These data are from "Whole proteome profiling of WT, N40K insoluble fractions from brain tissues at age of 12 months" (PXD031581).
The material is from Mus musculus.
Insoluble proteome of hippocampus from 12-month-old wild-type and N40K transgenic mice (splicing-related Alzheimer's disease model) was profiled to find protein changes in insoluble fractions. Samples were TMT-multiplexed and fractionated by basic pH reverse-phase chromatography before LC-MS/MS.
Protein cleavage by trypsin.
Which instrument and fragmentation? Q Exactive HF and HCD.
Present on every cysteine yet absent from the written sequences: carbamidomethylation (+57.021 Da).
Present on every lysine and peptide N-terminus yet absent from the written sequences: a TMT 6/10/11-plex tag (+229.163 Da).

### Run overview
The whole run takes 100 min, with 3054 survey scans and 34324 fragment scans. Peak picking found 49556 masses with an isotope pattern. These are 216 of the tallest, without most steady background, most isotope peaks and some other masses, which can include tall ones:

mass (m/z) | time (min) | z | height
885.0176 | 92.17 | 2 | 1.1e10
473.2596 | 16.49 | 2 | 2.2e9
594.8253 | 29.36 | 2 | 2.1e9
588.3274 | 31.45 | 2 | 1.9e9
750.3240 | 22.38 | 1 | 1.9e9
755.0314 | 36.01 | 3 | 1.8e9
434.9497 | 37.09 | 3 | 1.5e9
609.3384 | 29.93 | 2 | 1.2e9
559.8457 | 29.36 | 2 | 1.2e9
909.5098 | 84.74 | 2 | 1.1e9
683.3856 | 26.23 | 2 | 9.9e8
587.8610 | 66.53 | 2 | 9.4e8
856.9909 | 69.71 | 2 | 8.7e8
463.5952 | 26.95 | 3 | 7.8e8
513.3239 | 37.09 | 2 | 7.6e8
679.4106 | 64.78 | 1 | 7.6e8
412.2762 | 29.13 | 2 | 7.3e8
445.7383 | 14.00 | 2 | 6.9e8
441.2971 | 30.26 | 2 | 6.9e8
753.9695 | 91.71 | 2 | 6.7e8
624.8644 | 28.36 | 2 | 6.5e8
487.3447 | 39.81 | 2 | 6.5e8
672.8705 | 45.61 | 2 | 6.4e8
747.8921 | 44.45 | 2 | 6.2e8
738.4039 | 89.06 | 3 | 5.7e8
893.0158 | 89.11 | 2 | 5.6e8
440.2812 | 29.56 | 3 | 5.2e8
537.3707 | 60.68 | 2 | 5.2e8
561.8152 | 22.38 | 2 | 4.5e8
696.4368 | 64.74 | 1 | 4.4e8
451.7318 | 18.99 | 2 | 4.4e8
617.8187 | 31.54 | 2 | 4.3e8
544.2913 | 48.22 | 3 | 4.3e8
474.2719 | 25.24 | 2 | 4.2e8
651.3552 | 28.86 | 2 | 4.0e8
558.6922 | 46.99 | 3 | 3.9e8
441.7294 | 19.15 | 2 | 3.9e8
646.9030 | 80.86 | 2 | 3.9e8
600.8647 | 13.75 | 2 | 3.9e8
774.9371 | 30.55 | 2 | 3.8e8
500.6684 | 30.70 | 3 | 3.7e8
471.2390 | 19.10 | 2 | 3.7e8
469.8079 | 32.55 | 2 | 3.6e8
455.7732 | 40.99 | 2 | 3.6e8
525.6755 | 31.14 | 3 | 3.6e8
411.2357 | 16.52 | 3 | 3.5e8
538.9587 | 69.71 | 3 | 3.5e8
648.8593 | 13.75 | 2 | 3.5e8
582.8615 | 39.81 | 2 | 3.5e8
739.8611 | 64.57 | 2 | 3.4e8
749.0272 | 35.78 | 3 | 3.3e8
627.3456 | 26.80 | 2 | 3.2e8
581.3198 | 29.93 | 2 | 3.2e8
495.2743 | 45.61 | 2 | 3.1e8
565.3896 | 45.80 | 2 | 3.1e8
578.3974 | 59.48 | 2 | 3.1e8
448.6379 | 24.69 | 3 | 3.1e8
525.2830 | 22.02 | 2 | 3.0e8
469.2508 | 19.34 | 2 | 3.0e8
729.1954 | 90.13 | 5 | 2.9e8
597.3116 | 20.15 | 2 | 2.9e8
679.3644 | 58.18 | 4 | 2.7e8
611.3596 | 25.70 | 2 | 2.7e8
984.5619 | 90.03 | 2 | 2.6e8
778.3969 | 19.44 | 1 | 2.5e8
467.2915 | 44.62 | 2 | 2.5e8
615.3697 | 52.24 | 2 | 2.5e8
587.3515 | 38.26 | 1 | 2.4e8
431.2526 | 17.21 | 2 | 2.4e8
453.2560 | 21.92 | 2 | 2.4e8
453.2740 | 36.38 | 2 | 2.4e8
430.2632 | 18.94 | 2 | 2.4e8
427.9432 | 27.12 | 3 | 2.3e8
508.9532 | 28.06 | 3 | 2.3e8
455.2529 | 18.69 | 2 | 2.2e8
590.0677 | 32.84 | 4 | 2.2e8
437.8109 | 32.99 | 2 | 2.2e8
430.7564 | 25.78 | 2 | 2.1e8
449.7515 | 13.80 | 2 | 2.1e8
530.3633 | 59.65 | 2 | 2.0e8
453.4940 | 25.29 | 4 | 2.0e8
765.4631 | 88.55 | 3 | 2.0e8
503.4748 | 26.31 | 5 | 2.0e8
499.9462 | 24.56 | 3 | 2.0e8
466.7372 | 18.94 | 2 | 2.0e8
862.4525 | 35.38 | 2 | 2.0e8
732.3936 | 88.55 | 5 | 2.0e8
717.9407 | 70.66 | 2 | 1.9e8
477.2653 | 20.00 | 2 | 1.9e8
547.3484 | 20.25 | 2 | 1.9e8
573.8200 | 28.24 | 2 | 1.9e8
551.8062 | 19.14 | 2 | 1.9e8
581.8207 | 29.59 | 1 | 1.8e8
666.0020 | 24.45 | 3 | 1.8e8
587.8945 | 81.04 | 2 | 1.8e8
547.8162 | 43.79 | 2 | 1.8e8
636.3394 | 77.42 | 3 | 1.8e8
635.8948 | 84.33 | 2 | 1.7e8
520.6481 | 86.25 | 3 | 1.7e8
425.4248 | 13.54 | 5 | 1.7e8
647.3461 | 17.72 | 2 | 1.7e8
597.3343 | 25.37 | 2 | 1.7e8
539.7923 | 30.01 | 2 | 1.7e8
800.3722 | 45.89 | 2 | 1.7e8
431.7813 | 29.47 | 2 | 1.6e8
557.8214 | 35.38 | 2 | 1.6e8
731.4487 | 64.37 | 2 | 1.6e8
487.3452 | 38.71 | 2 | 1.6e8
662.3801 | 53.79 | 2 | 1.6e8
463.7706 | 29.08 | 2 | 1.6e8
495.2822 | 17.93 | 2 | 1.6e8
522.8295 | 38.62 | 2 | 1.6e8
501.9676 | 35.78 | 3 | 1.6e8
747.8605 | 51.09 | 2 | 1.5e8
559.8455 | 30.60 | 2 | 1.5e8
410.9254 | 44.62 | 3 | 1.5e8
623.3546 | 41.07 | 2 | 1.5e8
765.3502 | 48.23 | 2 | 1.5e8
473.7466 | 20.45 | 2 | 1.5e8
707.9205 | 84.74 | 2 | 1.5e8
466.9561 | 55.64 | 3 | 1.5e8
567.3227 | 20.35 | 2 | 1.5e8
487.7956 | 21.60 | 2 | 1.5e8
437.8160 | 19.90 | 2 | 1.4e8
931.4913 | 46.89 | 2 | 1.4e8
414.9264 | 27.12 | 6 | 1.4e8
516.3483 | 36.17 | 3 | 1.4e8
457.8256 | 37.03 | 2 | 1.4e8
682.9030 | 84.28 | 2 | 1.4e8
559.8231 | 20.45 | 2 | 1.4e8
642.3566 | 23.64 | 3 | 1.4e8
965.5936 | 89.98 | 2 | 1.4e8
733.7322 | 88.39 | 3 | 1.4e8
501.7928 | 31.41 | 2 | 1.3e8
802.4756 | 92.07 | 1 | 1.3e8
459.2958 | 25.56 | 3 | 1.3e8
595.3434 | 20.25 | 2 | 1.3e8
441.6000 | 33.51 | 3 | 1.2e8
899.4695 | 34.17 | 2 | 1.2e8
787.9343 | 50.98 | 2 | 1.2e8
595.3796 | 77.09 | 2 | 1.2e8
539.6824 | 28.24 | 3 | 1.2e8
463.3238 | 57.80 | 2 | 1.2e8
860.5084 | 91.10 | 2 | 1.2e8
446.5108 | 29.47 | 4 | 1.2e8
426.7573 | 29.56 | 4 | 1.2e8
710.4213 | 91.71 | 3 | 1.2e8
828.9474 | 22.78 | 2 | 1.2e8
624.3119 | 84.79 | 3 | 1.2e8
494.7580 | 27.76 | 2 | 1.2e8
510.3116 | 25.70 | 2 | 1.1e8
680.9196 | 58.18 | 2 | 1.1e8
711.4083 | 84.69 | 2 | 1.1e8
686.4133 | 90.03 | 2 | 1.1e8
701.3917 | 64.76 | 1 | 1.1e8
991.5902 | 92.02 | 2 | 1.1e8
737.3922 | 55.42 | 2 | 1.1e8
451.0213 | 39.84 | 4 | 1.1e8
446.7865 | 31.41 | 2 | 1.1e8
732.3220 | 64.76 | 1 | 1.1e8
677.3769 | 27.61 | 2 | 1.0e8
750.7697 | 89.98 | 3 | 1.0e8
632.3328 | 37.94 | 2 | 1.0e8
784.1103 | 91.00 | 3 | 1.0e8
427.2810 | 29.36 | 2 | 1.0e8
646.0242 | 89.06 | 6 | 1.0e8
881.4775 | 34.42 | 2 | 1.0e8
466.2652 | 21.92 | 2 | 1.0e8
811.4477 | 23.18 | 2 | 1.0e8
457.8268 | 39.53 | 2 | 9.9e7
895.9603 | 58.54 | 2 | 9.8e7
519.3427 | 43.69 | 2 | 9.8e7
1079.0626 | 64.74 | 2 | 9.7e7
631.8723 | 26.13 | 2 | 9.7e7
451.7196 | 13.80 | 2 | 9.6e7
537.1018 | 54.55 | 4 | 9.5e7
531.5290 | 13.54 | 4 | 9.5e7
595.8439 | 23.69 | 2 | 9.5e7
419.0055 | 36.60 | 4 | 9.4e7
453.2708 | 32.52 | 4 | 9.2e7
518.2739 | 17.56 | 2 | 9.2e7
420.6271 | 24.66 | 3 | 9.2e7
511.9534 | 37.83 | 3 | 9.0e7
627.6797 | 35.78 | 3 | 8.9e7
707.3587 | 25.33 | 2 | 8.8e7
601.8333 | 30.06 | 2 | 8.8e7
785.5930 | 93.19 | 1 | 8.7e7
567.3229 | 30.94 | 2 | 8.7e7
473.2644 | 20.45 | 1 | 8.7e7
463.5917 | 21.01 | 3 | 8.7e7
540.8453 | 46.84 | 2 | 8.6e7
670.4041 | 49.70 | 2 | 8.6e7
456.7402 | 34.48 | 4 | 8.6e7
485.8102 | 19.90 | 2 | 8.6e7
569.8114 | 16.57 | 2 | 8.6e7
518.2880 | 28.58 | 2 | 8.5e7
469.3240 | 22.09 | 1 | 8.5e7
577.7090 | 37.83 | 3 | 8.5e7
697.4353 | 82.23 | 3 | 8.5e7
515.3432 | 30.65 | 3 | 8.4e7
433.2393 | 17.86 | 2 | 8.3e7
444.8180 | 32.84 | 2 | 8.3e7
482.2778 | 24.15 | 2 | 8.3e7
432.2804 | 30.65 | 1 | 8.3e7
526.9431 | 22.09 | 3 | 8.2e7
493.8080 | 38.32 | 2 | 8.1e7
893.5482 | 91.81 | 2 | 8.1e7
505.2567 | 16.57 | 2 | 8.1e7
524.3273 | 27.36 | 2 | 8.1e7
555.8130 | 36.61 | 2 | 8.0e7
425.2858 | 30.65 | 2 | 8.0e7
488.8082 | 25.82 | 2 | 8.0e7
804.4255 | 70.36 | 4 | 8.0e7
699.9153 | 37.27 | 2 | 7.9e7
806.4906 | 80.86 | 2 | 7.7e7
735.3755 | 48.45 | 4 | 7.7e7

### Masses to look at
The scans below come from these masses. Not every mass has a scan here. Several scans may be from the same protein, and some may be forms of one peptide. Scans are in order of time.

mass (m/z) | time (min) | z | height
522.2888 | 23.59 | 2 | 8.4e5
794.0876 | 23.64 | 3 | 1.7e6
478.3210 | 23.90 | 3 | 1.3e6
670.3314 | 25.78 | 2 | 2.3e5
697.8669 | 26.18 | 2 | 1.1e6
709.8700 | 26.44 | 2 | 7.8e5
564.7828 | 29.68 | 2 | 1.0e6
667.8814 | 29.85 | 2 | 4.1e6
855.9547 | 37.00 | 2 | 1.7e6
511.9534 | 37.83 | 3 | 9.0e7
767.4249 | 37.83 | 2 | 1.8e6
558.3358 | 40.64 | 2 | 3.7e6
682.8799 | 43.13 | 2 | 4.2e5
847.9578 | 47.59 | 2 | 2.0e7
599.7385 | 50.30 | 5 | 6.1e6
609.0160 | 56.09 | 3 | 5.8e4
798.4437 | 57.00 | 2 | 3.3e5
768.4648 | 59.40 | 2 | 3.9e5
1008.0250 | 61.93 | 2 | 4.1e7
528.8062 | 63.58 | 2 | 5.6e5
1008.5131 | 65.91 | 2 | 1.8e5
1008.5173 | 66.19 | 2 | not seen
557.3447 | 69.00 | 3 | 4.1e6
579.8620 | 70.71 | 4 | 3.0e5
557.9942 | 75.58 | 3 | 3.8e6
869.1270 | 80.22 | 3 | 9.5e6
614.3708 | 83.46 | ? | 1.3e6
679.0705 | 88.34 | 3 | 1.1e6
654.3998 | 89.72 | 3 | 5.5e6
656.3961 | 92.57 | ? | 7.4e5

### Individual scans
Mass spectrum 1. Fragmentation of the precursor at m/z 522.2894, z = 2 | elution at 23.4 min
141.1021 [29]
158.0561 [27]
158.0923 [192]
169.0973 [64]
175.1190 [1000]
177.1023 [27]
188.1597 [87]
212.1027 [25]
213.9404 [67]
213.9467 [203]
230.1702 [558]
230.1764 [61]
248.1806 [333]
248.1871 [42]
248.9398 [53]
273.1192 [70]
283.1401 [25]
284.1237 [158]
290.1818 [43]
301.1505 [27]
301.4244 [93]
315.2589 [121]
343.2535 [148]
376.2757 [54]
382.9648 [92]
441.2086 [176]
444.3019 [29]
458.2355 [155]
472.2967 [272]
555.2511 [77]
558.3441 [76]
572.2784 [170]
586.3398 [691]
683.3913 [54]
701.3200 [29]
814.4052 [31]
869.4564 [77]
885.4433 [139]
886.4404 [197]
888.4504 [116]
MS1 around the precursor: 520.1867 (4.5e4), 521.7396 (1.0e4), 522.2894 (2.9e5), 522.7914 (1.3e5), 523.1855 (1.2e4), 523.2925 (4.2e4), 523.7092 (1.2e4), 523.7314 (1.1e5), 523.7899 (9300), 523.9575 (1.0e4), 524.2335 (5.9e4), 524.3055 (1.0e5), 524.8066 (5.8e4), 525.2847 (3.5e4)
Assigned peaks: 175.1190 is y1 +R; 458.2355 is y4 +PAD; 572.2784 is y5 +N; 701.3200 is y6 +E; 343.2535 is b1 +L; 472.2967 is b2 +E; 586.3398 is b3 +N; 683.3913 is b4 +P; 869.4564 is b6 +AD; 158.0923 is y1-NH3; 273.1192 is y2-NH3; 441.2086 is y4-NH3; 555.2511 is y5-NH3; 315.2589 is a1; 444.3019 is a2; 558.3441 is a3; 141.1021 is PA-CO internal; 169.0973 is PA internal; 212.1027 is NP internal; 283.1401 is NPA internal; 284.1237 is PAD internal; 230.1702 is intact tag
Plausible peptides: {"LENPADR": 0.98}

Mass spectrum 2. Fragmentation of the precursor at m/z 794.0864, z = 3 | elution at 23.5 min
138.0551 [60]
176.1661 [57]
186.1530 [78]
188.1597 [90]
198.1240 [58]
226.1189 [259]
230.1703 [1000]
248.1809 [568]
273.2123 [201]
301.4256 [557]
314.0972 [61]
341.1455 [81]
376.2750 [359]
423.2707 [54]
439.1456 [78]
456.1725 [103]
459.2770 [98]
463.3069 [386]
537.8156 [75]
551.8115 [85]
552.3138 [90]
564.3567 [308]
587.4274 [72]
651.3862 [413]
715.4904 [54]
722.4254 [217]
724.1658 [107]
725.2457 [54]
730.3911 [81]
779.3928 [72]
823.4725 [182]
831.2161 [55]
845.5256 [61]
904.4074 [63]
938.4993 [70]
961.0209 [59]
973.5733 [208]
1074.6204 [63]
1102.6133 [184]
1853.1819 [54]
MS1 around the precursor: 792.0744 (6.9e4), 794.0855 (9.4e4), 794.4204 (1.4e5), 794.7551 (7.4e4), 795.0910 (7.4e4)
Assigned peaks: 376.2750 is y1 +K; 463.3069 is y2 +S; 564.3567 is y3 +T; 651.3862 is y4 +S; 722.4254 is y5 +A; 823.4725 is y6 +T; 938.4993 is y7 +D; 587.4274 is b1 +K; 715.4904 is b2 +Q; 973.5733 is b4 +EE; 1102.6133 is b5 +E; 551.8115 is b5(2+); 779.3928 is b9(2+); 1074.6204 is a5; 341.1455 is PQD internal; 456.1725 is PQDD internal; 230.1703 is intact tag; 552.3138 is b5(2+) 13C
Plausible peptides: {"KQEEEPQDDTASTSK": 0.99}

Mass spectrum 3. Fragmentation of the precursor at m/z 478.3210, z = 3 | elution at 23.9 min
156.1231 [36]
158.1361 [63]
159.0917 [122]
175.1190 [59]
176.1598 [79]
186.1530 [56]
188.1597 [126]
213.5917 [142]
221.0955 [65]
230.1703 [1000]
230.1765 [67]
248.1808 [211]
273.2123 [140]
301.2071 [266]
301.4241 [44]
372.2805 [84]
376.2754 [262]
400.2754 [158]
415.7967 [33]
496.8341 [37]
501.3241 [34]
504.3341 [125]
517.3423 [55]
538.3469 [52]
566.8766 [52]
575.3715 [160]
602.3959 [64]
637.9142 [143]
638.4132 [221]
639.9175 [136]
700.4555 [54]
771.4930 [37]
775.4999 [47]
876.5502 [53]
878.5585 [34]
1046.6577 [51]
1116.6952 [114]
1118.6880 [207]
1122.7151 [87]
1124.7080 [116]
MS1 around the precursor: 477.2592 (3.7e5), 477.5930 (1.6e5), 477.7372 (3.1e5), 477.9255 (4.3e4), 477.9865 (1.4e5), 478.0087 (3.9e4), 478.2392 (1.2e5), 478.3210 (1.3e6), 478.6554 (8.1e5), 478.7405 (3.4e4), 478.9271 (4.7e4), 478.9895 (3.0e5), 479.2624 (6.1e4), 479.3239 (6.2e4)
Assigned peaks: 376.2754 is y1 +K; 504.3341 is y2 +Q; 575.3715 is y3 +A; 517.3423 is y5(2+) +TK; 566.8766 is y6(2+) +V; 301.2071 is b1 +A; 400.2754 is b2 +V; 501.3241 is b3 +T; 273.2123 is a1; 372.2805 is a2; 230.1703 is intact tag
Plausible peptides: {"AVTKAQK": 0.99}

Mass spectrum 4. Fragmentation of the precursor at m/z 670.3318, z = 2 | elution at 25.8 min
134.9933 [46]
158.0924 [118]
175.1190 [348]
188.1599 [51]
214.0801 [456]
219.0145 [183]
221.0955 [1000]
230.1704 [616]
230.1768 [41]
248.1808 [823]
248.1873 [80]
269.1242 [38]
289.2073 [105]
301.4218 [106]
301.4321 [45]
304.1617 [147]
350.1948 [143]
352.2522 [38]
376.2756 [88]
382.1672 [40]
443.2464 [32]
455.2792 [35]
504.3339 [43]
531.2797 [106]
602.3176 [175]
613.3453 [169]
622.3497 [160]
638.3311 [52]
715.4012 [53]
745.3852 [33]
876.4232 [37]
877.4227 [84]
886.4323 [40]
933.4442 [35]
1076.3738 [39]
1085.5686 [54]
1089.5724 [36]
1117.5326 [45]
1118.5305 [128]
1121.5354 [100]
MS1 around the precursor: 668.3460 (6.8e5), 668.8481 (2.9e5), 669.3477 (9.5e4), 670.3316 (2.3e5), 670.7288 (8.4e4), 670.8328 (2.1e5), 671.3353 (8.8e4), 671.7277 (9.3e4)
Assigned peaks: 175.1190 is y1 +R; 304.1617 is y2 +E; 745.3852 is y6; 876.4232 is y7 +M; 158.0924 is y1-NH3; 531.2797 is b3-CH4SO; 602.3176 is b4-CH4SO; 715.4012 is b5-CH4SO; 289.2073 is a1; 638.3311 is p-CH4SO(2+); 230.1704 is intact tag
Plausible peptides: {"SM(+15.99)MALQEER": 0.80, "SMM(+15.99)ALQEER": 0.05}

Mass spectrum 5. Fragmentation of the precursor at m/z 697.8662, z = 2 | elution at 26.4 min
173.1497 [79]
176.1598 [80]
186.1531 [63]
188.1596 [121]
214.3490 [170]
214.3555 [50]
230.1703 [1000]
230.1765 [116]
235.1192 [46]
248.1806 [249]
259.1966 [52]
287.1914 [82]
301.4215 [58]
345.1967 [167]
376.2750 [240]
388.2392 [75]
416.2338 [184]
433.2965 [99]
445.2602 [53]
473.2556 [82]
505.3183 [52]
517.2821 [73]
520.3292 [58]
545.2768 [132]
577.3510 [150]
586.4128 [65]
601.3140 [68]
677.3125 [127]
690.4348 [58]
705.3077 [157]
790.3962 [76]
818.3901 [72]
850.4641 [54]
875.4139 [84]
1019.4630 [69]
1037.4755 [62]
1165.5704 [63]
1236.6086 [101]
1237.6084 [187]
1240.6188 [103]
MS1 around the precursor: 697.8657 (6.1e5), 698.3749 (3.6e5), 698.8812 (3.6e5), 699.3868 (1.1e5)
Assigned peaks: 376.2750 is y1 +K; 433.2965 is y2 +G; 520.3292 is y3 +S; 577.3510 is y4 +G; 690.4348 is y5 +L; 850.4641 is y6 +C; 287.1914 is b1 +G; 416.2338 is b2 +E; 545.2768 is b3 +E; 705.3077 is b4 +C; 818.3901 is b5 +L; 875.4139 is b6 +G; 1019.4630 is b8 +SG; 259.1966 is a1; 388.2392 is a2; 517.2821 is a3; 677.3125 is a4; 790.3962 is a5; 230.1703 is intact tag
Plausible peptides: {"GEECLGSGK": 0.90}

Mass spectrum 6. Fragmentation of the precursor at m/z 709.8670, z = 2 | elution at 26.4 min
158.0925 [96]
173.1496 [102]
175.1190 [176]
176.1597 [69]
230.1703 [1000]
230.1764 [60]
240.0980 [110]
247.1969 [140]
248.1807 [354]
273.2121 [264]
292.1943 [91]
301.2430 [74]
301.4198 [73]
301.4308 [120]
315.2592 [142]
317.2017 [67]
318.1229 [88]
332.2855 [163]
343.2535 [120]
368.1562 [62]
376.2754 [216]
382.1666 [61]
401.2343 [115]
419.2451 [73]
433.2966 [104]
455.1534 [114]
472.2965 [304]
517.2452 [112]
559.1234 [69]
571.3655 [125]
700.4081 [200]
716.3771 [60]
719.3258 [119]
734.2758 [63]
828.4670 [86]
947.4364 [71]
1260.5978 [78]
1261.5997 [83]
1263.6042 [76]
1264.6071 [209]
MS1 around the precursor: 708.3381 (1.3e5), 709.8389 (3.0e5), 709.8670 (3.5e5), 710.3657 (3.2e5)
Assigned peaks: 175.1190 is y1 +R; 719.3258 is y5; 947.4364 is y7 +VE; 343.2535 is b1 +L; 472.2965 is b2 +E; 571.3655 is b3 +V; 700.4081 is b4 +E; 828.4670 is b5 +Q; 158.0925 is y1-NH3; 318.1229 is y2-NH3; 315.2592 is a1; 230.1703 is intact tag
Plausible peptides: {"LEVEQQQCR": 0.99}

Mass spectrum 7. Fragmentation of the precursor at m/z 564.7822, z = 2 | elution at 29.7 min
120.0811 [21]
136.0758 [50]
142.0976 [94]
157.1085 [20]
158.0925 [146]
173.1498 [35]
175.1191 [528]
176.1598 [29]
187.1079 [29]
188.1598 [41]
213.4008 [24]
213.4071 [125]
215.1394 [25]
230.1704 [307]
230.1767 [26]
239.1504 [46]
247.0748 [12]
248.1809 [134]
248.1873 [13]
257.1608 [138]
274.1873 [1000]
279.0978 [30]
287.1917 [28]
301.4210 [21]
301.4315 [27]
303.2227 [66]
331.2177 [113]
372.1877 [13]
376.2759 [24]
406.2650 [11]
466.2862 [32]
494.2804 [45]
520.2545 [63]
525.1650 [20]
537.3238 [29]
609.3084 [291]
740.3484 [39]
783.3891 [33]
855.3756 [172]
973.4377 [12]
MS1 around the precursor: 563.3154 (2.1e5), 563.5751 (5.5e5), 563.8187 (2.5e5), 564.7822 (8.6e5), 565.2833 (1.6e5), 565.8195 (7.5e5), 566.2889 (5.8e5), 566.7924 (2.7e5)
Assigned peaks: 175.1191 is y1 +R; 274.1873 is y2 +V; 520.2545 is y4 +MD; 331.2177 is b1 +T; 494.2804 is b2 +Y; 609.3084 is b3 +D; 740.3484 is b4 +M; 855.3756 is b5 +D; 157.1085 is y1-H2O; 158.0925 is y1-NH3; 257.1608 is y2-NH3; 372.1877 is y3-NH3; 303.2227 is a1; 466.2862 is a2; 247.0748 is DM internal; 279.0978 is YD internal; 525.1650 is YDMD internal; 136.0758 is imm Y; 230.1704 is intact tag
Plausible peptides: {"TYDMDVR": 0.99}

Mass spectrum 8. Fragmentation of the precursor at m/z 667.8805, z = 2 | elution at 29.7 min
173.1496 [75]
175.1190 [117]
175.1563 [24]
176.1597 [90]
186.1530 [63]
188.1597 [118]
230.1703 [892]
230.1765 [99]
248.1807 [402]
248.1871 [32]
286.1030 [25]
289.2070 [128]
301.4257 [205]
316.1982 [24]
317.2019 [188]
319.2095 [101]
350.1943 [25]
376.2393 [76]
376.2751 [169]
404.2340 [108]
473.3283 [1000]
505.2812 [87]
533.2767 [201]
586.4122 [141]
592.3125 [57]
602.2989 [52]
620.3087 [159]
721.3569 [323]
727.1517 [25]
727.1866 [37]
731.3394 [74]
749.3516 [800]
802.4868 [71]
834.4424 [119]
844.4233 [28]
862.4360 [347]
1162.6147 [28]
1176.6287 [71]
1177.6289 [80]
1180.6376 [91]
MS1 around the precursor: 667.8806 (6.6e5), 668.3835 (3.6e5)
Assigned peaks: 376.2751 is y1 +K; 473.3283 is y2 +P; 586.4122 is y3 +L; 802.4868 is y5 +SE; 317.2019 is b1 +S; 404.2340 is b2 +S; 533.2767 is b3 +E; 620.3087 is b4 +S; 749.3516 is b5 +E; 862.4360 is b6 +L; 602.2989 is b4-H2O; 731.3394 is b5-H2O; 844.4233 is b6-H2O; 289.2070 is a1; 376.2393 is a2; 505.2812 is a3; 592.3125 is a4; 721.3569 is a5; 834.4424 is a6; 230.1703 is intact tag
Plausible peptides: {"SSESELPK": 0.99}

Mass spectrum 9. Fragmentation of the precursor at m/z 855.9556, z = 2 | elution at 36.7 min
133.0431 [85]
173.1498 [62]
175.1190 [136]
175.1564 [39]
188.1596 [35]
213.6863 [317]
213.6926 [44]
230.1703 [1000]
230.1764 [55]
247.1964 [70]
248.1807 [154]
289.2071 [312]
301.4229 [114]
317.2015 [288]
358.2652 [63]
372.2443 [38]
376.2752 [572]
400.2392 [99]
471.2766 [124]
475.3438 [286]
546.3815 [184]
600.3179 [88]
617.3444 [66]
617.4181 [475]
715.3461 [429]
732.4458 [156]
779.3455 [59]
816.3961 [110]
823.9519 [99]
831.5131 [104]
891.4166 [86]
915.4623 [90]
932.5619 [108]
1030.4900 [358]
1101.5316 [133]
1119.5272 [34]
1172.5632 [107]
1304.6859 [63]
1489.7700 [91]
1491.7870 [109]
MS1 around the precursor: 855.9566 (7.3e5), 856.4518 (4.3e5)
Assigned peaks: 376.2752 is y1 +K; 475.3438 is y2 +V; 546.3815 is y3 +A; 617.4181 is y4 +A; 732.4458 is y5 +D; 831.5131 is y6 +V; 932.5619 is y7 +T; 317.2015 is b1 +S; 779.3455 is b5; 358.2652 is y1-H2O; 400.2392 is b2-CH4SO; 471.2766 is b3-CH4SO; 600.3179 is b4-CH4SO; 715.3461 is b5-CH4SO; 816.3961 is b6-CH4SO; 915.4623 is b7-CH4SO; 1030.4900 is b8-CH4SO; 1101.5316 is b9-CH4SO; 1172.5632 is b10-CH4SO; 289.2071 is a1; 823.9519 is p-CH4SO(2+); 230.1703 is intact tag
Plausible peptides: {"SM(+15.99)AEDTVDAAVK": 0.99}

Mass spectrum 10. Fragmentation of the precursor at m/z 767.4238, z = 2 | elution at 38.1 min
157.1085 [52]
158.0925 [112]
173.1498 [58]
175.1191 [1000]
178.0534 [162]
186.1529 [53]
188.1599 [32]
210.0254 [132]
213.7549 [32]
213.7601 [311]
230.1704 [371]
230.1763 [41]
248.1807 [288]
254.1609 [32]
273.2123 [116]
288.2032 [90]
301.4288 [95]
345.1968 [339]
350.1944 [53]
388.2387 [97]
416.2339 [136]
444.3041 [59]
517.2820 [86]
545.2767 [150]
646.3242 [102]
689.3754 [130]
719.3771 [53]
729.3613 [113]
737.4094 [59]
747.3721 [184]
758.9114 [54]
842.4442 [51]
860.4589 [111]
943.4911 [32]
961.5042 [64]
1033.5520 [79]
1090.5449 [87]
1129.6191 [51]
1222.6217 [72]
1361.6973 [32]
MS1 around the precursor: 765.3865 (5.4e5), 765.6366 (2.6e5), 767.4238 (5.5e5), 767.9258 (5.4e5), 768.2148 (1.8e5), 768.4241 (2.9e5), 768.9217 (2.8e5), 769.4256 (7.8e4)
Assigned peaks: 175.1191 is y1 +R; 444.3041 is y3 +LR; 345.1968 is b1 +D; 416.2339 is b2 +A; 545.2767 is b3 +E; 646.3242 is b4 +T; 747.3721 is b5 +T; 860.4589 is b6 +L; 961.5042 is b7 +T; 1090.5449 is b8 +E; 157.1085 is y1-H2O; 158.0925 is y1-NH3; 729.3613 is b5-H2O; 842.4442 is b6-H2O; 943.4911 is b7-H2O; 388.2387 is a2; 517.2820 is a3; 719.3771 is a5; 758.9114 is p-NH3(2+); 230.1704 is intact tag
Plausible peptides: {"DAETTLTELRR": 0.99}

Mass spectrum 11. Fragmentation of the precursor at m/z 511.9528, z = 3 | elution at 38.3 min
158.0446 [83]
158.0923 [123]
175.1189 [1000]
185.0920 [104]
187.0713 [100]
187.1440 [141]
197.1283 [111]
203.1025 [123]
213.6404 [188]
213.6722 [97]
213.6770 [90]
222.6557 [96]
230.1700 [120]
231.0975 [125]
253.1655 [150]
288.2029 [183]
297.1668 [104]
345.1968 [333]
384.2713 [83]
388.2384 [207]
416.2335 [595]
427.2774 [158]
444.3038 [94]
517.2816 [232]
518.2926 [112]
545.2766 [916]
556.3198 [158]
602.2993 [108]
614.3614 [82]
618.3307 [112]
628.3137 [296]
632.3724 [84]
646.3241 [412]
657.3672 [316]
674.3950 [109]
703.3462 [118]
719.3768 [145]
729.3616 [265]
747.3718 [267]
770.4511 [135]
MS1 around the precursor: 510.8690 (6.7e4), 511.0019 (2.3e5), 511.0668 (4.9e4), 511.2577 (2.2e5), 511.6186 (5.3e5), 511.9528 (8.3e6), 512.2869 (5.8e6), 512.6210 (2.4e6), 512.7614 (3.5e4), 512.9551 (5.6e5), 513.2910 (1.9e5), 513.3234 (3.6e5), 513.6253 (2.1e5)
The same neutral mass as scan 10, at another charge and at about the same time. Recurring here: scan 10's b1, b2, b3, b4, b5, y1 and y3.
Assigned peaks: 175.1189 is y1 +R; 444.3038 is y3 +LR; 222.6557 is y3(2+); 674.3950 is y5 +TE; 345.1968 is b1 +D; 416.2335 is b2 +A; 545.2766 is b3 +E; 646.3241 is b4 +T; 747.3718 is b5 +T; 158.0923 is y1-NH3; 427.2774 is y3-NH3; 556.3198 is y4-NH3; 657.3672 is y5-NH3; 770.4511 is y6-NH3; 628.3137 is b4-H2O; 729.3616 is b5-H2O; 388.2384 is a2; 517.2816 is a3; 618.3307 is a4; 719.3768 is a5; 185.0920 is TT-H2O internal; 203.1025 is TT internal; 231.0975 is ET internal; 230.1700 is intact tag
Plausible peptides: {"DAETTLTELRR": 0.99}

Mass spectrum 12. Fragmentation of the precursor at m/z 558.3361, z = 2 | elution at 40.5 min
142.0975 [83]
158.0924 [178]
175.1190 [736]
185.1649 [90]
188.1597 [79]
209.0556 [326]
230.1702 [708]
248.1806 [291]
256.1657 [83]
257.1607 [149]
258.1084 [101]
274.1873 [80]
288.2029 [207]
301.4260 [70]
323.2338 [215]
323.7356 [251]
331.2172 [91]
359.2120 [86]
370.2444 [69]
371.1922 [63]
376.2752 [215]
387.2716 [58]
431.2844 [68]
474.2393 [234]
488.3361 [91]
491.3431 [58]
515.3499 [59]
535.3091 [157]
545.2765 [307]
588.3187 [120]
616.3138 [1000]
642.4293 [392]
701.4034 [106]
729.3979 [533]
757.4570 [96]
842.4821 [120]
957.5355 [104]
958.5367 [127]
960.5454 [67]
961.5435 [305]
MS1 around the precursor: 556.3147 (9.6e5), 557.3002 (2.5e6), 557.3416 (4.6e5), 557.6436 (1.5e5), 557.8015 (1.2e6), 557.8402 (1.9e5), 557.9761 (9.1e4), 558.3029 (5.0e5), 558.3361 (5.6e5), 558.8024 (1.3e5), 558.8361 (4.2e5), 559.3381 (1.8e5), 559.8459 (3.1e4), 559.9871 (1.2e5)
Assigned peaks: 175.1190 is y1 +R; 274.1873 is y2 +V; 387.2716 is y3 +L; 642.4293 is y6 +AAI; 757.4570 is y7 +D; 359.2120 is b1 +E; 474.2393 is b2 +D; 545.2765 is b3 +A; 616.3138 is b4 +A; 729.3979 is b5 +I; 842.4821 is b6 +L; 158.0924 is y1-NH3; 257.1607 is y2-NH3; 370.2444 is y3-NH3; 331.2172 is a1; 588.3187 is a4; 701.4034 is a5; 256.1657 is AAI internal; 258.1084 is DAA internal; 371.1922 is DAAI internal; 230.1702 is intact tag
Plausible peptides: {"EDAAILVR": 0.99}

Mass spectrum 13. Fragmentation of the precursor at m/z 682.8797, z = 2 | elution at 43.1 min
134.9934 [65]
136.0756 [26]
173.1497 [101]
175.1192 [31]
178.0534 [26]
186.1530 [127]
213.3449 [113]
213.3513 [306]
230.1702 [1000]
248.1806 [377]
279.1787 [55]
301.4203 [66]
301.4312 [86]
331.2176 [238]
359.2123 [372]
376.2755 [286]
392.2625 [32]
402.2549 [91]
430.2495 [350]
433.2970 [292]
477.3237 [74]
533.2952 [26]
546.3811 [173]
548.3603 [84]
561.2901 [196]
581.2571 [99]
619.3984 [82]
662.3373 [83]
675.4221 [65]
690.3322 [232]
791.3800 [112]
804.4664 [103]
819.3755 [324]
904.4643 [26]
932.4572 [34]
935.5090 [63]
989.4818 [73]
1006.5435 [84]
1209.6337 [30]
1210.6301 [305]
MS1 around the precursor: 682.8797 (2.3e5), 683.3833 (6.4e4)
Assigned peaks: 376.2755 is y1 +K; 433.2970 is y2 +G; 546.3811 is y3 +L; 675.4221 is y4 +E; 804.4664 is y5 +E; 935.5090 is y6 +M; 1006.5435 is y7 +A; 359.2123 is b1 +E; 430.2495 is b2 +A; 561.2901 is b3 +M; 690.3322 is b4 +E; 819.3755 is b5 +E; 932.4572 is b6 +L; 989.4818 is b7 +G; 331.2176 is a1; 402.2549 is a2; 533.2952 is a3; 662.3373 is a4; 791.3800 is a5; 904.4643 is a6; 230.1702 is intact tag
Plausible peptides: {"EAMEELGK": 0.99}

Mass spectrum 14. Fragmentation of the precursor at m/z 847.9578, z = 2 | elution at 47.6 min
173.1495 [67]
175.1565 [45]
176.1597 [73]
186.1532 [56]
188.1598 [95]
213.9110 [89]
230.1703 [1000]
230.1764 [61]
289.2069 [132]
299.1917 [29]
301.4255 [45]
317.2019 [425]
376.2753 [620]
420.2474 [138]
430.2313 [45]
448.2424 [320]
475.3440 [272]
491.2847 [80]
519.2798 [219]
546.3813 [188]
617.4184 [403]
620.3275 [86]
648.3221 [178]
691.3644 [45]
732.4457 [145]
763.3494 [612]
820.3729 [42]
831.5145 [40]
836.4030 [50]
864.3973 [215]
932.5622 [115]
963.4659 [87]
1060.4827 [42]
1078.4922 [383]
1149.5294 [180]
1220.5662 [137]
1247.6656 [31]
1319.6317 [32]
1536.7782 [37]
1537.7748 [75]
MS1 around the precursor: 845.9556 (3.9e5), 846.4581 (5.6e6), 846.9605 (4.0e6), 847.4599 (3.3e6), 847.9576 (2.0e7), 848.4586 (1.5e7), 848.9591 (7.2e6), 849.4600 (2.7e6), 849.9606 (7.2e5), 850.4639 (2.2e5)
Compared with scan 9, this peptide measures about 16.00 Da lighter. Shared peaks include scan 9's b1, y1, y2, y3, y4, y5, y6 and y7. Moved by the same mass: scan 9's b5 to 763.3494.
Assigned peaks: 376.2753 is y1 +K; 475.3440 is y2 +V; 546.3813 is y3 +A; 617.4184 is y4 +A; 732.4457 is y5 +D; 831.5145 is y6 +V; 932.5622 is y7 +T; 1247.6656 is y10 +AED; 317.2019 is b1 +S; 448.2424 is b2 +M; 519.2798 is b3 +A; 648.3221 is b4 +E; 763.3494 is b5 +D; 864.3973 is b6 +T; 963.4659 is b7 +V; 1078.4922 is b8 +D; 1149.5294 is b9 +A; 1220.5662 is b10 +A; 1319.6317 is b11 +V; 430.2313 is b2-H2O; 1060.4827 is b8-H2O; 289.2069 is a1; 420.2474 is a2; 491.2847 is a3; 620.3275 is a4; 836.4030 is a6; 230.1703 is intact tag
Plausible peptides: {"SMAEDTVDAAVK": 0.99}

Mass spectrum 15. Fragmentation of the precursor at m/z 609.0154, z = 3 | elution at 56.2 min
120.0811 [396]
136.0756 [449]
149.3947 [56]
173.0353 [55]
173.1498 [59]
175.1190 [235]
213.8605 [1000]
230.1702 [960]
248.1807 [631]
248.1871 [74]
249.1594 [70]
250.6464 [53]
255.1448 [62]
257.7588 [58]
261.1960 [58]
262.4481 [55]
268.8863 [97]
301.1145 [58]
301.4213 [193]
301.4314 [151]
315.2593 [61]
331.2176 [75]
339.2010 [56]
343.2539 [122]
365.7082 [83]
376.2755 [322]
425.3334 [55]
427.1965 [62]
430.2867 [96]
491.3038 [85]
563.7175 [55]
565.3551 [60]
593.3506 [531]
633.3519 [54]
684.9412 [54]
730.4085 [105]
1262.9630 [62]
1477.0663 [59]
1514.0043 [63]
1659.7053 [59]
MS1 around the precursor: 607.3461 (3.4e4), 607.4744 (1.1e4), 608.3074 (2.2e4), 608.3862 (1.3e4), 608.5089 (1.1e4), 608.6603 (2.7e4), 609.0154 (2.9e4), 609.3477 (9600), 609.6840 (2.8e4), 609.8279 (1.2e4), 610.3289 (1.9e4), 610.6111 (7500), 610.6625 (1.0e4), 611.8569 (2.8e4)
Assigned peaks: 376.2755 is y1 +K; 491.3038 is y2 +D; 331.2176 is b1 +T; 430.2867 is b2 +V; 593.3506 is b3 +Y; 730.4085 is b4 +H; 365.7082 is b4(2+); 565.3551 is a3; 136.0756 is imm Y; 230.1702 is intact tag
Plausible peptides: {"TVYHYLISQDK": 0.98}

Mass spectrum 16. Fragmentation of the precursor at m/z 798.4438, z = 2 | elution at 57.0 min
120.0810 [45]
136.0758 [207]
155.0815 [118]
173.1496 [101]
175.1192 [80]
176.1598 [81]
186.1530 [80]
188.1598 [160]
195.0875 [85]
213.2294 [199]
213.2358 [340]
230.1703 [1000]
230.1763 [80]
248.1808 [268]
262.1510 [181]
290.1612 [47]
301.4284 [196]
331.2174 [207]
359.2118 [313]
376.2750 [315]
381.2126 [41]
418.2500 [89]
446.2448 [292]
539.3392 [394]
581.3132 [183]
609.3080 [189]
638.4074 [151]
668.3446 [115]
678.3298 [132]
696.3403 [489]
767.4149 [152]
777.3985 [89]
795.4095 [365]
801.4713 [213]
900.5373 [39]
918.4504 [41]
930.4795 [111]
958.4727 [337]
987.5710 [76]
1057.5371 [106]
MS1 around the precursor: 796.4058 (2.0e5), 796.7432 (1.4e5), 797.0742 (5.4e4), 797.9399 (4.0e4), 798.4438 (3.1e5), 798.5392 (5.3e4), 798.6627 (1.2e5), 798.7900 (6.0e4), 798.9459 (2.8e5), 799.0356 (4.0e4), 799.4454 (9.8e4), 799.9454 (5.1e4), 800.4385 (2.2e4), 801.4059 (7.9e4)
Assigned peaks: 376.2750 is y1 +K; 539.3392 is y2 +Y; 638.4074 is y3 +V; 801.4713 is y4 +Y; 900.5373 is y5 +V; 987.5710 is y6 +S; 359.2118 is b1 +E; 446.2448 is b2 +S; 609.3080 is b3 +Y; 696.3403 is b4 +S; 795.4095 is b5 +V; 958.4727 is b6 +Y; 1057.5371 is b7 +V; 678.3298 is b4-H2O; 777.3985 is b5-H2O; 331.2174 is a1; 418.2500 is a2; 581.3132 is a3; 668.3446 is a4; 767.4149 is a5; 930.4795 is a6; 136.0758 is imm Y; 230.1703 is intact tag
Plausible peptides: {"ESYSVYVYK": 0.99}

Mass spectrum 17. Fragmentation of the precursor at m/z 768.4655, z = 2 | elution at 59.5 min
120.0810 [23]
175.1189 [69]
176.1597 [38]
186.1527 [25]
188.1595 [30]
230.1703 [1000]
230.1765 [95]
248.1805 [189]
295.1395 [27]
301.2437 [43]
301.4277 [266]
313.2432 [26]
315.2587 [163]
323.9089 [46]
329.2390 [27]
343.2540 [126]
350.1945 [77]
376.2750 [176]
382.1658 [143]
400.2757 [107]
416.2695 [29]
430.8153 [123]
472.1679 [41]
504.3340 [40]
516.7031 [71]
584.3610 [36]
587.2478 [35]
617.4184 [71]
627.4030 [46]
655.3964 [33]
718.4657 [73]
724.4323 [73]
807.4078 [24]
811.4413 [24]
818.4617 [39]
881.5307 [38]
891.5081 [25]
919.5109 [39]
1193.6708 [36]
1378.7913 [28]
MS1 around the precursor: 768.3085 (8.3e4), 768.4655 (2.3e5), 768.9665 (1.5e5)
Assigned peaks: 376.2750 is y1 +K; 504.3340 is y2 +Q; 617.4184 is y3 +L; 718.4657 is y4 +T; 881.5307 is y5 +Y; 1193.6708 is y9; 343.2540 is b1 +L; 400.2757 is b2 +G; 584.3610 is b4 +PS; 655.3964 is b5 +A; 818.4617 is b6 +Y; 919.5109 is b7 +T; 315.2587 is a1; 627.4030 is a5; 891.5081 is a7; 230.1703 is intact tag
Plausible peptides: {"LGPSAYTLQK": 0.99}

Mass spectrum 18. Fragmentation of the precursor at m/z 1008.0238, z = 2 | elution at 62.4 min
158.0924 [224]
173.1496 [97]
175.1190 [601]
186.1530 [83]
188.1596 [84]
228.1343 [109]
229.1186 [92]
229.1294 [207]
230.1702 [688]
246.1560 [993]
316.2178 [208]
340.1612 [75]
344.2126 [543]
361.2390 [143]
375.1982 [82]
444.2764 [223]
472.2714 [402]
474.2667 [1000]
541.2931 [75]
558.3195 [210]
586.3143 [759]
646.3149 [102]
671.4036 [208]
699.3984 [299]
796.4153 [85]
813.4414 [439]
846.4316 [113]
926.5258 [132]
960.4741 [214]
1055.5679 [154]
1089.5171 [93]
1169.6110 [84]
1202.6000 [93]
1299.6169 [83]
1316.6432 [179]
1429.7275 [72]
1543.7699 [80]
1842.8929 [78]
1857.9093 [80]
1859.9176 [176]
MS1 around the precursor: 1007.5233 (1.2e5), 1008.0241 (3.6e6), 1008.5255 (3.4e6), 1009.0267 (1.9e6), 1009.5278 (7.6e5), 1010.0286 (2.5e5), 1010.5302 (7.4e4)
Assigned peaks: 175.1190 is y1 +R; 246.1560 is y2 +A; 375.1982 is y3 +E; 474.2667 is y4 +V; 646.3149 is y6 +GD; 846.4316 is y8 +SL; 960.4741 is y9 +N; 1089.5171 is y10 +E; 1202.6000 is y11 +L; 1316.6432 is y12 +N; 1429.7275 is y13 +I; 1543.7699 is y14 +N; 344.2126 is b1 +N; 472.2714 is b2 +Q; 586.3143 is b3 +N; 699.3984 is b4 +I; 813.4414 is b5 +N; 926.5258 is b6 +L; 1055.5679 is b7 +E; 1169.6110 is b8 +N; 158.0924 is y1-NH3; 229.1294 is y2-NH3; 1299.6169 is y12-NH3; 796.4153 is b5-NH3; 316.2178 is a1; 444.2764 is a2; 558.3195 is a3; 671.4036 is a4; 228.1343 is NI internal; 229.1186 is VE internal; 230.1702 is intact tag
Plausible peptides: {"NQNINLENSLGDVEAR": 0.99}

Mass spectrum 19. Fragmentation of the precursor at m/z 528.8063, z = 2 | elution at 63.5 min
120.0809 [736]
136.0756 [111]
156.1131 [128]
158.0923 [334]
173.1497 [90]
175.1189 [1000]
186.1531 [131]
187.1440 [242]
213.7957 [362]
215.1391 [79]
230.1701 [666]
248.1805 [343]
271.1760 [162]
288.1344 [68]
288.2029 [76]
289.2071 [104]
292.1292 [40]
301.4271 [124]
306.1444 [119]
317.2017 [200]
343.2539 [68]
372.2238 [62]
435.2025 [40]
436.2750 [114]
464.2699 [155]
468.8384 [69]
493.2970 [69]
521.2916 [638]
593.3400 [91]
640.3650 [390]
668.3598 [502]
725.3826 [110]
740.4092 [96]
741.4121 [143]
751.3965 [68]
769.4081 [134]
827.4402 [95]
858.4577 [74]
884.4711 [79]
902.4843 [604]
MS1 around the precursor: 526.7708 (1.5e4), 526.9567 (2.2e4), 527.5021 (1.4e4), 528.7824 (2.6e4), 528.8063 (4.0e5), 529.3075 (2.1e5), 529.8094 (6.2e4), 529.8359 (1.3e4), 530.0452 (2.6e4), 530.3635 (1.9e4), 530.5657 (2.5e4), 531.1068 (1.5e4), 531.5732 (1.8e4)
Assigned peaks: 175.1189 is y1 +R; 288.2029 is y2 +L; 593.3400 is y5 +GFT; 740.4092 is y6 +F; 317.2017 is b1 +S; 464.2699 is b2 +F; 521.2916 is b3 +G; 668.3598 is b4 +F; 769.4081 is b5 +T; 158.0923 is y1-NH3; 271.1760 is y2-NH3; 372.2238 is y3-NH3; 751.3965 is b5-H2O; 289.2071 is a1; 436.2750 is a2; 493.2970 is a3; 640.3650 is a4; 741.4121 is a5; 187.1440 is TL-CO internal; 215.1391 is TL internal; 288.1344 is GFT-H2O internal; 306.1444 is GFT internal; 120.0809 is imm F; 230.1701 is intact tag
Plausible peptides: {"SFGFTLR": 0.99}

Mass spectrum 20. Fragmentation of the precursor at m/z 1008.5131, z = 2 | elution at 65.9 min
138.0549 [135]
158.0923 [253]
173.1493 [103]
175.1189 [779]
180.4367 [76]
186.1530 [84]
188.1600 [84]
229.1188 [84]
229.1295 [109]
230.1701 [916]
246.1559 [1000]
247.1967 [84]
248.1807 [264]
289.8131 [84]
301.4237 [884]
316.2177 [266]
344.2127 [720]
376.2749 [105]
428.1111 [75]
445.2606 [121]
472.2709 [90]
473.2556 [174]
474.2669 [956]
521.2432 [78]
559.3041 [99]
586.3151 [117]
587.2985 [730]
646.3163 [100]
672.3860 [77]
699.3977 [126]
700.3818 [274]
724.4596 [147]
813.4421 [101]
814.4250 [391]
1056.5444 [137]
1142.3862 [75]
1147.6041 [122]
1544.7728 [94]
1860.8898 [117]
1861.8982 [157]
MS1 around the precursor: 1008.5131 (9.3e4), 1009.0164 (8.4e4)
Compared with scan 18, this peptide measures about 0.98 Da heavier. Shared peaks include that scan's b1, b2, y1, y2, y4 and y6. Moved by the same mass: scan 18's b3 to 587.2985, b4 to 700.3818, b5 to 814.4250, b7 to 1056.5444.
Assigned peaks: 175.1189 is y1 +R; 246.1559 is y2 +A; 474.2669 is y4 +VE; 646.3163 is y6 +GD; 344.2127 is b1 +N; 472.2709 is b2 +Q; 587.2985 is b3 +N(+0.98); 700.3818 is b4 +I; 814.4250 is b5 +N; 1056.5444 is b7 +LE; 158.0923 is y1-NH3; 229.1295 is y2-NH3; 316.2177 is a1; 559.3041 is a3; 672.3860 is a4; 229.1188 is N(+0.98)I internal; 230.1701 is intact tag
Plausible peptides: {"NQN(+0.98)INLENSLGDVEAR": 0.65, "NQ(+0.98)NINLENSLGDVEAR": 0.25, "NQNIN(+0.98)LENSLGDVEAR": 0.05}

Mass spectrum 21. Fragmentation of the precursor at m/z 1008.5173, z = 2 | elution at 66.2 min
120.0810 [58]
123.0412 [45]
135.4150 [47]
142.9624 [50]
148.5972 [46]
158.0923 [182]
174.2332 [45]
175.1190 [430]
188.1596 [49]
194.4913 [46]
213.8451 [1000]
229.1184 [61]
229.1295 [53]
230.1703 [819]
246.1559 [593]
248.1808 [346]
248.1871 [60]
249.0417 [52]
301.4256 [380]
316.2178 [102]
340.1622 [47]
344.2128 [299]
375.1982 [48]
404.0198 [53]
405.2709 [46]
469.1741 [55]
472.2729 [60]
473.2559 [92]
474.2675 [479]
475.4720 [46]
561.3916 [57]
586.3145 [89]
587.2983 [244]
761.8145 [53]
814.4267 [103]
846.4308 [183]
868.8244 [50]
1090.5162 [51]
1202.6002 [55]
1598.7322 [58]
Assigned peaks: 175.1190 is y1 +R; 246.1559 is y2 +A; 375.1982 is y3 +E; 474.2675 is y4 +V; 846.4308 is y8; 1202.6002 is y11 +LEN; 344.2128 is b1 +N; 472.2729 is b2 +Q; 587.2983 is b3 +N(+0.98); 814.4267 is b5 +IN; 158.0923 is y1-NH3; 229.1295 is y2-NH3; 316.2178 is a1; 229.1184 is N(+0.98)I internal; 230.1703 is intact tag
Plausible peptides: {"NQN(+0.98)INLENSLGDVEAR": 0.50, "NQ(+0.98)NINLENSLGDVEAR": 0.40, "NQNIN(+0.98)LENSLGDVEAR": 0.10}

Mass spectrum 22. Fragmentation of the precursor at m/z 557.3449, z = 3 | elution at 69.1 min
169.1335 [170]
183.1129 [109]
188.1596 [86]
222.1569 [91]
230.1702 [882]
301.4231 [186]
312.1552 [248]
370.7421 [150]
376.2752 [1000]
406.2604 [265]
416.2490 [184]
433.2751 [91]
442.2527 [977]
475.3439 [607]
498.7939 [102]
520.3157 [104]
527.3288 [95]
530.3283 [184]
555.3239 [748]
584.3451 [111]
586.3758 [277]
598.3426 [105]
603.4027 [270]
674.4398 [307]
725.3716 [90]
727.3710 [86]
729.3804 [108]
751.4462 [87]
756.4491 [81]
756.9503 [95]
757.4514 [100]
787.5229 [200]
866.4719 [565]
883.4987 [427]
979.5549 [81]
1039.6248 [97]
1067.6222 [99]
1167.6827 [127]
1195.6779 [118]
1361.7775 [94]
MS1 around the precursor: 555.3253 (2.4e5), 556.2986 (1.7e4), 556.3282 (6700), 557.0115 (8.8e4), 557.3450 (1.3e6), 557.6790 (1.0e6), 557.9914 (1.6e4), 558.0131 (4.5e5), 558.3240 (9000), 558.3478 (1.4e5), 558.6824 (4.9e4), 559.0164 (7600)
Assigned peaks: 376.2752 is y1 +K; 475.3439 is y2 +V; 603.4027 is y3 +Q; 674.4398 is y4 +A; 787.5229 is y5 +L; 416.2490 is b1 +W; 883.4987 is b5; 442.2527 is b5(2+); 498.7939 is b6(2+) +L; 1067.6222 is b7 +A; 1195.6779 is b8 +Q; 598.3426 is b8(2+); 586.3758 is y3-NH3; 555.3239 is b2-NH3; 751.4462 is b4-NH3; 866.4719 is b5-NH3; 979.5549 is b6-NH3; 1039.6248 is a7; 1167.6827 is a8; 312.1552 is PVD internal; 230.1702 is intact tag
Plausible peptides: {"WRPVDLAQVK": 0.99}

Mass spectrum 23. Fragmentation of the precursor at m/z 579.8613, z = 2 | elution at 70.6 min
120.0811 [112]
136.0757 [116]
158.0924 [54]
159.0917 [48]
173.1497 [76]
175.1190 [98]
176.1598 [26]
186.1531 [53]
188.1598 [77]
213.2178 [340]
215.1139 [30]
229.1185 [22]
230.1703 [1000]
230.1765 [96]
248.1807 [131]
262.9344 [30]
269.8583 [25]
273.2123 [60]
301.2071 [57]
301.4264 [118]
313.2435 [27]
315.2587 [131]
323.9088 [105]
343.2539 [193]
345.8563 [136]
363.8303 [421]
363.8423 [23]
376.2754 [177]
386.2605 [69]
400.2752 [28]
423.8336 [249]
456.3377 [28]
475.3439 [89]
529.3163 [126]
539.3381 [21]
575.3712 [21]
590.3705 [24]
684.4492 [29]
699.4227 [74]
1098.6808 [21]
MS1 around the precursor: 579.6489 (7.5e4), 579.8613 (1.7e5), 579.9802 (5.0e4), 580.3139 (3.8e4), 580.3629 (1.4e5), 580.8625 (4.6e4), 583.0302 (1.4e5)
Assigned peaks: no assignments
Plausible peptides: no reliable match

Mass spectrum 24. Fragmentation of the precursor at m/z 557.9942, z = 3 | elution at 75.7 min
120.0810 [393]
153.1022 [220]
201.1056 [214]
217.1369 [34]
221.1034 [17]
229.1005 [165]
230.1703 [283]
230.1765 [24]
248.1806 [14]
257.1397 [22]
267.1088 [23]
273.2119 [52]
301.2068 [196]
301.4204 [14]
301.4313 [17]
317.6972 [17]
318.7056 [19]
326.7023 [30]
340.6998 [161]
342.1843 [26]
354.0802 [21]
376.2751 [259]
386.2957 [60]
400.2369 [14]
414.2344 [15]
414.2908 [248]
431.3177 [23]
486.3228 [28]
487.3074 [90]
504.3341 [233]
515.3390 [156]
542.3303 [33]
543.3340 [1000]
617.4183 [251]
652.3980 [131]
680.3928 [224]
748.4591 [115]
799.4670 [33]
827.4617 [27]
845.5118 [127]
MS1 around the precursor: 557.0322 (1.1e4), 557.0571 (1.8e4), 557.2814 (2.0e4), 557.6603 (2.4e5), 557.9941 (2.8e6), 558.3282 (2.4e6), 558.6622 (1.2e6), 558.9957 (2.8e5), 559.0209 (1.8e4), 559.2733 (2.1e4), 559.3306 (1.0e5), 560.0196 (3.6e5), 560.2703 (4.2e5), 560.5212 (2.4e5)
Assigned peaks: 376.2751 is y1 +K; 504.3341 is y2 +Q; 617.4183 is y3 +L; 748.4591 is y4 +M; 845.5118 is y5 +P; 301.2068 is b1 +A; 414.2908 is b2 +L; 543.3340 is b3 +E; 680.3928 is b4 +H; 340.6998 is b4(2+); 827.4617 is b5 +F; 414.2344 is b5(2+); 486.3228 is y2-H2O; 487.3074 is y2-NH3; 273.2119 is a1; 386.2957 is a2; 515.3390 is a3; 652.3980 is a4; 799.4670 is a5; 201.1056 is PM-CO internal; 229.1005 is PM internal; 267.1088 is EH internal; 342.1843 is PML internal; 120.0810 is imm F; 230.1703 is intact tag
Plausible peptides: {"ALEHFPMLQK": 0.99}

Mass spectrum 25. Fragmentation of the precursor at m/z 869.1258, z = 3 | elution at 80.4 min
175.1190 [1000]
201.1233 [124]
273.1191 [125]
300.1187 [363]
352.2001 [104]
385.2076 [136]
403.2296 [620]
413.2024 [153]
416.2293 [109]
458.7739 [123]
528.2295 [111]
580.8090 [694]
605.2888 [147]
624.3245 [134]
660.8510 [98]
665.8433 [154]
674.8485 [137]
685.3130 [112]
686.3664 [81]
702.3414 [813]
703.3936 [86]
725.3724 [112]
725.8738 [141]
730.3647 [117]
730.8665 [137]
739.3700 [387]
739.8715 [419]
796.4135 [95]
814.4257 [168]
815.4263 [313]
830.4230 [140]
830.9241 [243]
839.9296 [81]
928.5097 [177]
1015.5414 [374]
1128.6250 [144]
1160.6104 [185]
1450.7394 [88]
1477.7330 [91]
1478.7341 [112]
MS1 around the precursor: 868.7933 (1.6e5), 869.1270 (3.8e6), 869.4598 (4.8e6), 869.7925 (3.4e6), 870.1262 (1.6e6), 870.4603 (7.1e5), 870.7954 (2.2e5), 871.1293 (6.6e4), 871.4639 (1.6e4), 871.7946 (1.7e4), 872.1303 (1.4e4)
Assigned peaks: 175.1190 is y1 +R; 403.2296 is y3 +ID; 605.2888 is y5 +SD; 702.3414 is y6 +P; 815.4263 is y7 +L; 928.5097 is y8 +L; 1015.5414 is y9 +S; 1128.6250 is y10 +I; 703.3936 is b4; 352.2001 is b4(2+); 416.2293 is b5(2+) +Q; 1160.6104 is b8 +LTD; 580.8090 is b8(2+); 624.3245 is b9(2+) +S; 674.8485 is b10(2+) +T; 1477.7330 is b11 +E; 739.3700 is b11(2+); 273.1191 is y2-NH3; 685.3130 is y6-NH3; 686.3664 is b4-NH3; 814.4257 is b5-NH3; 665.8433 is b10-H2O(2+); 730.3647 is b11-H2O(2+); 830.4230 is b13-H2O(2+); 201.1233 is IS internal; 300.1187 is PSD internal; 413.2024 is LPSD internal; 528.2295 is PSDID internal; 730.8665 is b11-H2O(2+) 13C; 739.8715 is b11(2+) 13C; 830.9241 is b13-H2O(2+) 13C; 1478.7341 is b11 13C
Plausible peptides: {"SRTEQLTDSTEISLLPSDIDR": 0.99}

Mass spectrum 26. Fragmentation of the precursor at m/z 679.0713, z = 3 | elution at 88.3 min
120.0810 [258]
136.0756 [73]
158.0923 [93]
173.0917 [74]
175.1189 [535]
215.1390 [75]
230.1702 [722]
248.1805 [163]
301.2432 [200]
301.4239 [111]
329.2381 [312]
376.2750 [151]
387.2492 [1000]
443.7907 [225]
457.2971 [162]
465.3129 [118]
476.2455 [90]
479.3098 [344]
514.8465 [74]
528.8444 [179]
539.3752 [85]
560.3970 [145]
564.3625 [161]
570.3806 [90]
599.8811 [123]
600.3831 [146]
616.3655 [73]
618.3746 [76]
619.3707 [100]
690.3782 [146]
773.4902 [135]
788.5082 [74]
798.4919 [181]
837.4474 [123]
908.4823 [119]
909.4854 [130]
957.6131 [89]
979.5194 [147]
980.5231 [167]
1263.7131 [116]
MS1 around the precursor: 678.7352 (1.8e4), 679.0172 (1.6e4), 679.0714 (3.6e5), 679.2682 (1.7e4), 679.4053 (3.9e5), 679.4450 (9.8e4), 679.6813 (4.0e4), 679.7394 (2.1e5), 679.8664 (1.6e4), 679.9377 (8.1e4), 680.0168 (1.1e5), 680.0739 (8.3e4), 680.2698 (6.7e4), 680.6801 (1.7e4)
Assigned peaks: 175.1189 is y1 +R; 476.2455 is y4 +TAE; 690.3782 is y6 +TI; 837.4474 is y7 +F; 908.4823 is y8 +A; 979.5194 is y9 +A; 773.4902 is b3 +KAD; 387.2492 is b3(2+); 443.7907 is b4(2+) +L; 957.6131 is b5 +A; 479.3098 is b5(2+); 528.8444 is b6(2+) +V; 564.3625 is b7(2+) +A; 599.8811 is b8(2+) +A; 158.0923 is y1-NH3; 173.0917 is TA internal; 215.1390 is TI internal; 120.0810 is imm F; 230.1702 is intact tag; 600.3831 is b8(2+) 13C; 909.4854 is y8 13C; 980.5231 is y9 13C
Plausible peptides: {"KADLAVAAFTITAER": 0.99}

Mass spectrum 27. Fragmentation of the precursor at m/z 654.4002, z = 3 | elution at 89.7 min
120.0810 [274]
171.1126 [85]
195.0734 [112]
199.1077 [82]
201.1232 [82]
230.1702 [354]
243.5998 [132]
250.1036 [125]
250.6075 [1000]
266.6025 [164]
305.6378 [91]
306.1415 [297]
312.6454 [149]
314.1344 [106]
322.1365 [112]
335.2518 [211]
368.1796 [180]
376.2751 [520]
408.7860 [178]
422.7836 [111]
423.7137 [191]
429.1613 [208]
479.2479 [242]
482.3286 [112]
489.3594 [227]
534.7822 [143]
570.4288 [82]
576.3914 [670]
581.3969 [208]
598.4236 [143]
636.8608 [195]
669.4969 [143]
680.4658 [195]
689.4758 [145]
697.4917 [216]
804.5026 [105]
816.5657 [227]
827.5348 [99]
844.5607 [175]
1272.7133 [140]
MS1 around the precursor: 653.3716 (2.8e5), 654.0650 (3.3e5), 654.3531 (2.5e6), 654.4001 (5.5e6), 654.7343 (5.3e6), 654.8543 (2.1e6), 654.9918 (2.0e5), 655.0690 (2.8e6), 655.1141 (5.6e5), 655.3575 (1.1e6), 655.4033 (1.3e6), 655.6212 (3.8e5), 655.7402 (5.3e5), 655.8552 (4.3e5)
Assigned peaks: 376.2751 is y1 +K; 489.3594 is y2 +L; 576.3914 is y3 +S; 689.4758 is y4 +I; 804.5026 is y5 +D; 598.4236 is b3 +RLV; 697.4917 is b4 +V; 844.5607 is b5 +F; 422.7836 is b5(2+); 1272.7133 is b9; 636.8608 is b9(2+); 482.3286 is b2-NH3; 581.3969 is b3-NH3; 680.4658 is b4-NH3; 827.5348 is b5-NH3; 570.4288 is a3; 669.4969 is a4; 816.5657 is a5; 171.1126 is PT-CO internal; 199.1077 is PT internal; 201.1232 is IS internal; 314.1344 is PTD internal; 429.1613 is PTDD internal; 120.0810 is imm F; 230.1702 is intact tag
Plausible peptides: {"RLVVFPTDDISLK": 0.99}

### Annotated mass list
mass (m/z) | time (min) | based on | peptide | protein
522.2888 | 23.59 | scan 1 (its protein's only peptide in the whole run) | LENPADR | Srgap3 (rests on one peptide)
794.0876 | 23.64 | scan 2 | KQEEEPQDDTASTSK | Ddx21
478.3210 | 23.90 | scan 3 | AVTKAQK | H2bc4 (or a close relative)
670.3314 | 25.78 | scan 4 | SM(+15.99)MALQEER (site uncertain) | Ahi1
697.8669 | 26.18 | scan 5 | GEECLGSGK | Trmu
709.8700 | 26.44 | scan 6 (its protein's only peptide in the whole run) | LEVEQQQCR | Cntrob (rests on one peptide)
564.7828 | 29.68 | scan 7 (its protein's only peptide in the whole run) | TYDMDVR | Tubgcp6 (rests on one peptide)
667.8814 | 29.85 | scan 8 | SSESELPK | Cep170
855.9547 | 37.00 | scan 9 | SM(+15.99)AEDTVDAAVK | Gpd2
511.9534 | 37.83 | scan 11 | DAETTLTELRR | Krt18 (or a close relative)
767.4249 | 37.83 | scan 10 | DAETTLTELRR | Krt18 (or a close relative)
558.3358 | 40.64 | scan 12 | EDAAILVR | Ahi1
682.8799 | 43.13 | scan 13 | EAMEELGK | Grid2ip
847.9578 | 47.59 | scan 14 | SMAEDTVDAAVK | Gpd2
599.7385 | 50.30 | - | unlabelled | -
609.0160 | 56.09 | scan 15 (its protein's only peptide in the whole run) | TVYHYLISQDK | Zap70 (rests on one peptide)
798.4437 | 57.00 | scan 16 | ESYSVYVYK | H2bc4 (or a close relative)
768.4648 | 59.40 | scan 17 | LGPSAYTLQK | Trmu
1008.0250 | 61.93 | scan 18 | NQNINLENSLGDVEAR | Krt18 (or a close relative)
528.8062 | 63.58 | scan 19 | SFGFTLR | Grid2ip (or a close relative)
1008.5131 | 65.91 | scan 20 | NQN(+0.98)INLENSLGDVEAR (site uncertain) | Krt18 (or a close relative)
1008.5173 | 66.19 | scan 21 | NQN(+0.98)INLENSLGDVEAR (site uncertain) | Krt18 (or a close relative)
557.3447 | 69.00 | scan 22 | WRPVDLAQVK | L1cam
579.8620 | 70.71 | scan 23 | unlabelled | -
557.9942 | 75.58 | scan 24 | ALEHFPMLQK | Gpd2
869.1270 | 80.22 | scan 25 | SRTEQLTDSTEISLLPSDIDR | Gpd2
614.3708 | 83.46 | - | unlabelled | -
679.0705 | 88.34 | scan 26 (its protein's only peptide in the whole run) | KADLAVAAFTITAER | Grik5 (rests on one peptide)
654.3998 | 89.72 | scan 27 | RLVVFPTDDISLK | L1cam
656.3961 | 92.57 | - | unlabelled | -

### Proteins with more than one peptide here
- Scans 3 and 16: 2 peptides of Histone H2B type 1-C/E/G (H2bc4, Q6ZWY9). These scans cover residues 18-24 and 36-44 of its 126 residues. Each could also come from a close relative.
- Scans 4 and 12: 2 peptides of Jouberin (Ahi1, Q8K3E5). These scans cover residues 399-407 and 581-588 of its 1047 residues.
- Scans 5 and 17: 2 peptides of Mitochondrial tRNA-specific 2-thiouridylase 1 (Trmu, Q9DAT5). These scans cover residues 374-382 and 386-395 of its 417 residues.
- Scans 9, 14, 24 and 25: 3 peptides of Glycerol-3-phosphate dehydrogenase, mitochondrial (Gpd2, Q64521). These scans cover residues 200-209, 442-453 and 607-627 of its 727 residues.
- Scans 10, 11, 18, 20 and 21: 2 peptides of Keratin, type I cytoskeletal 18 (Krt18, P05784). These scans cover residues 284-294 and 308-323 of its 423 residues.
- Scans 13 and 19: 2 peptides of Delphilin (Grid2ip, Q0QWG9). These scans cover residues 277-283 and 1144-1151 of its 1203 residues. 1 of the peptides could also come from a close relative.
- Scans 22 and 27: 2 peptides of Neural cell adhesion molecule L1 (L1cam, P11627). These scans cover residues 44-56 and 832-841 of its 1260 residues.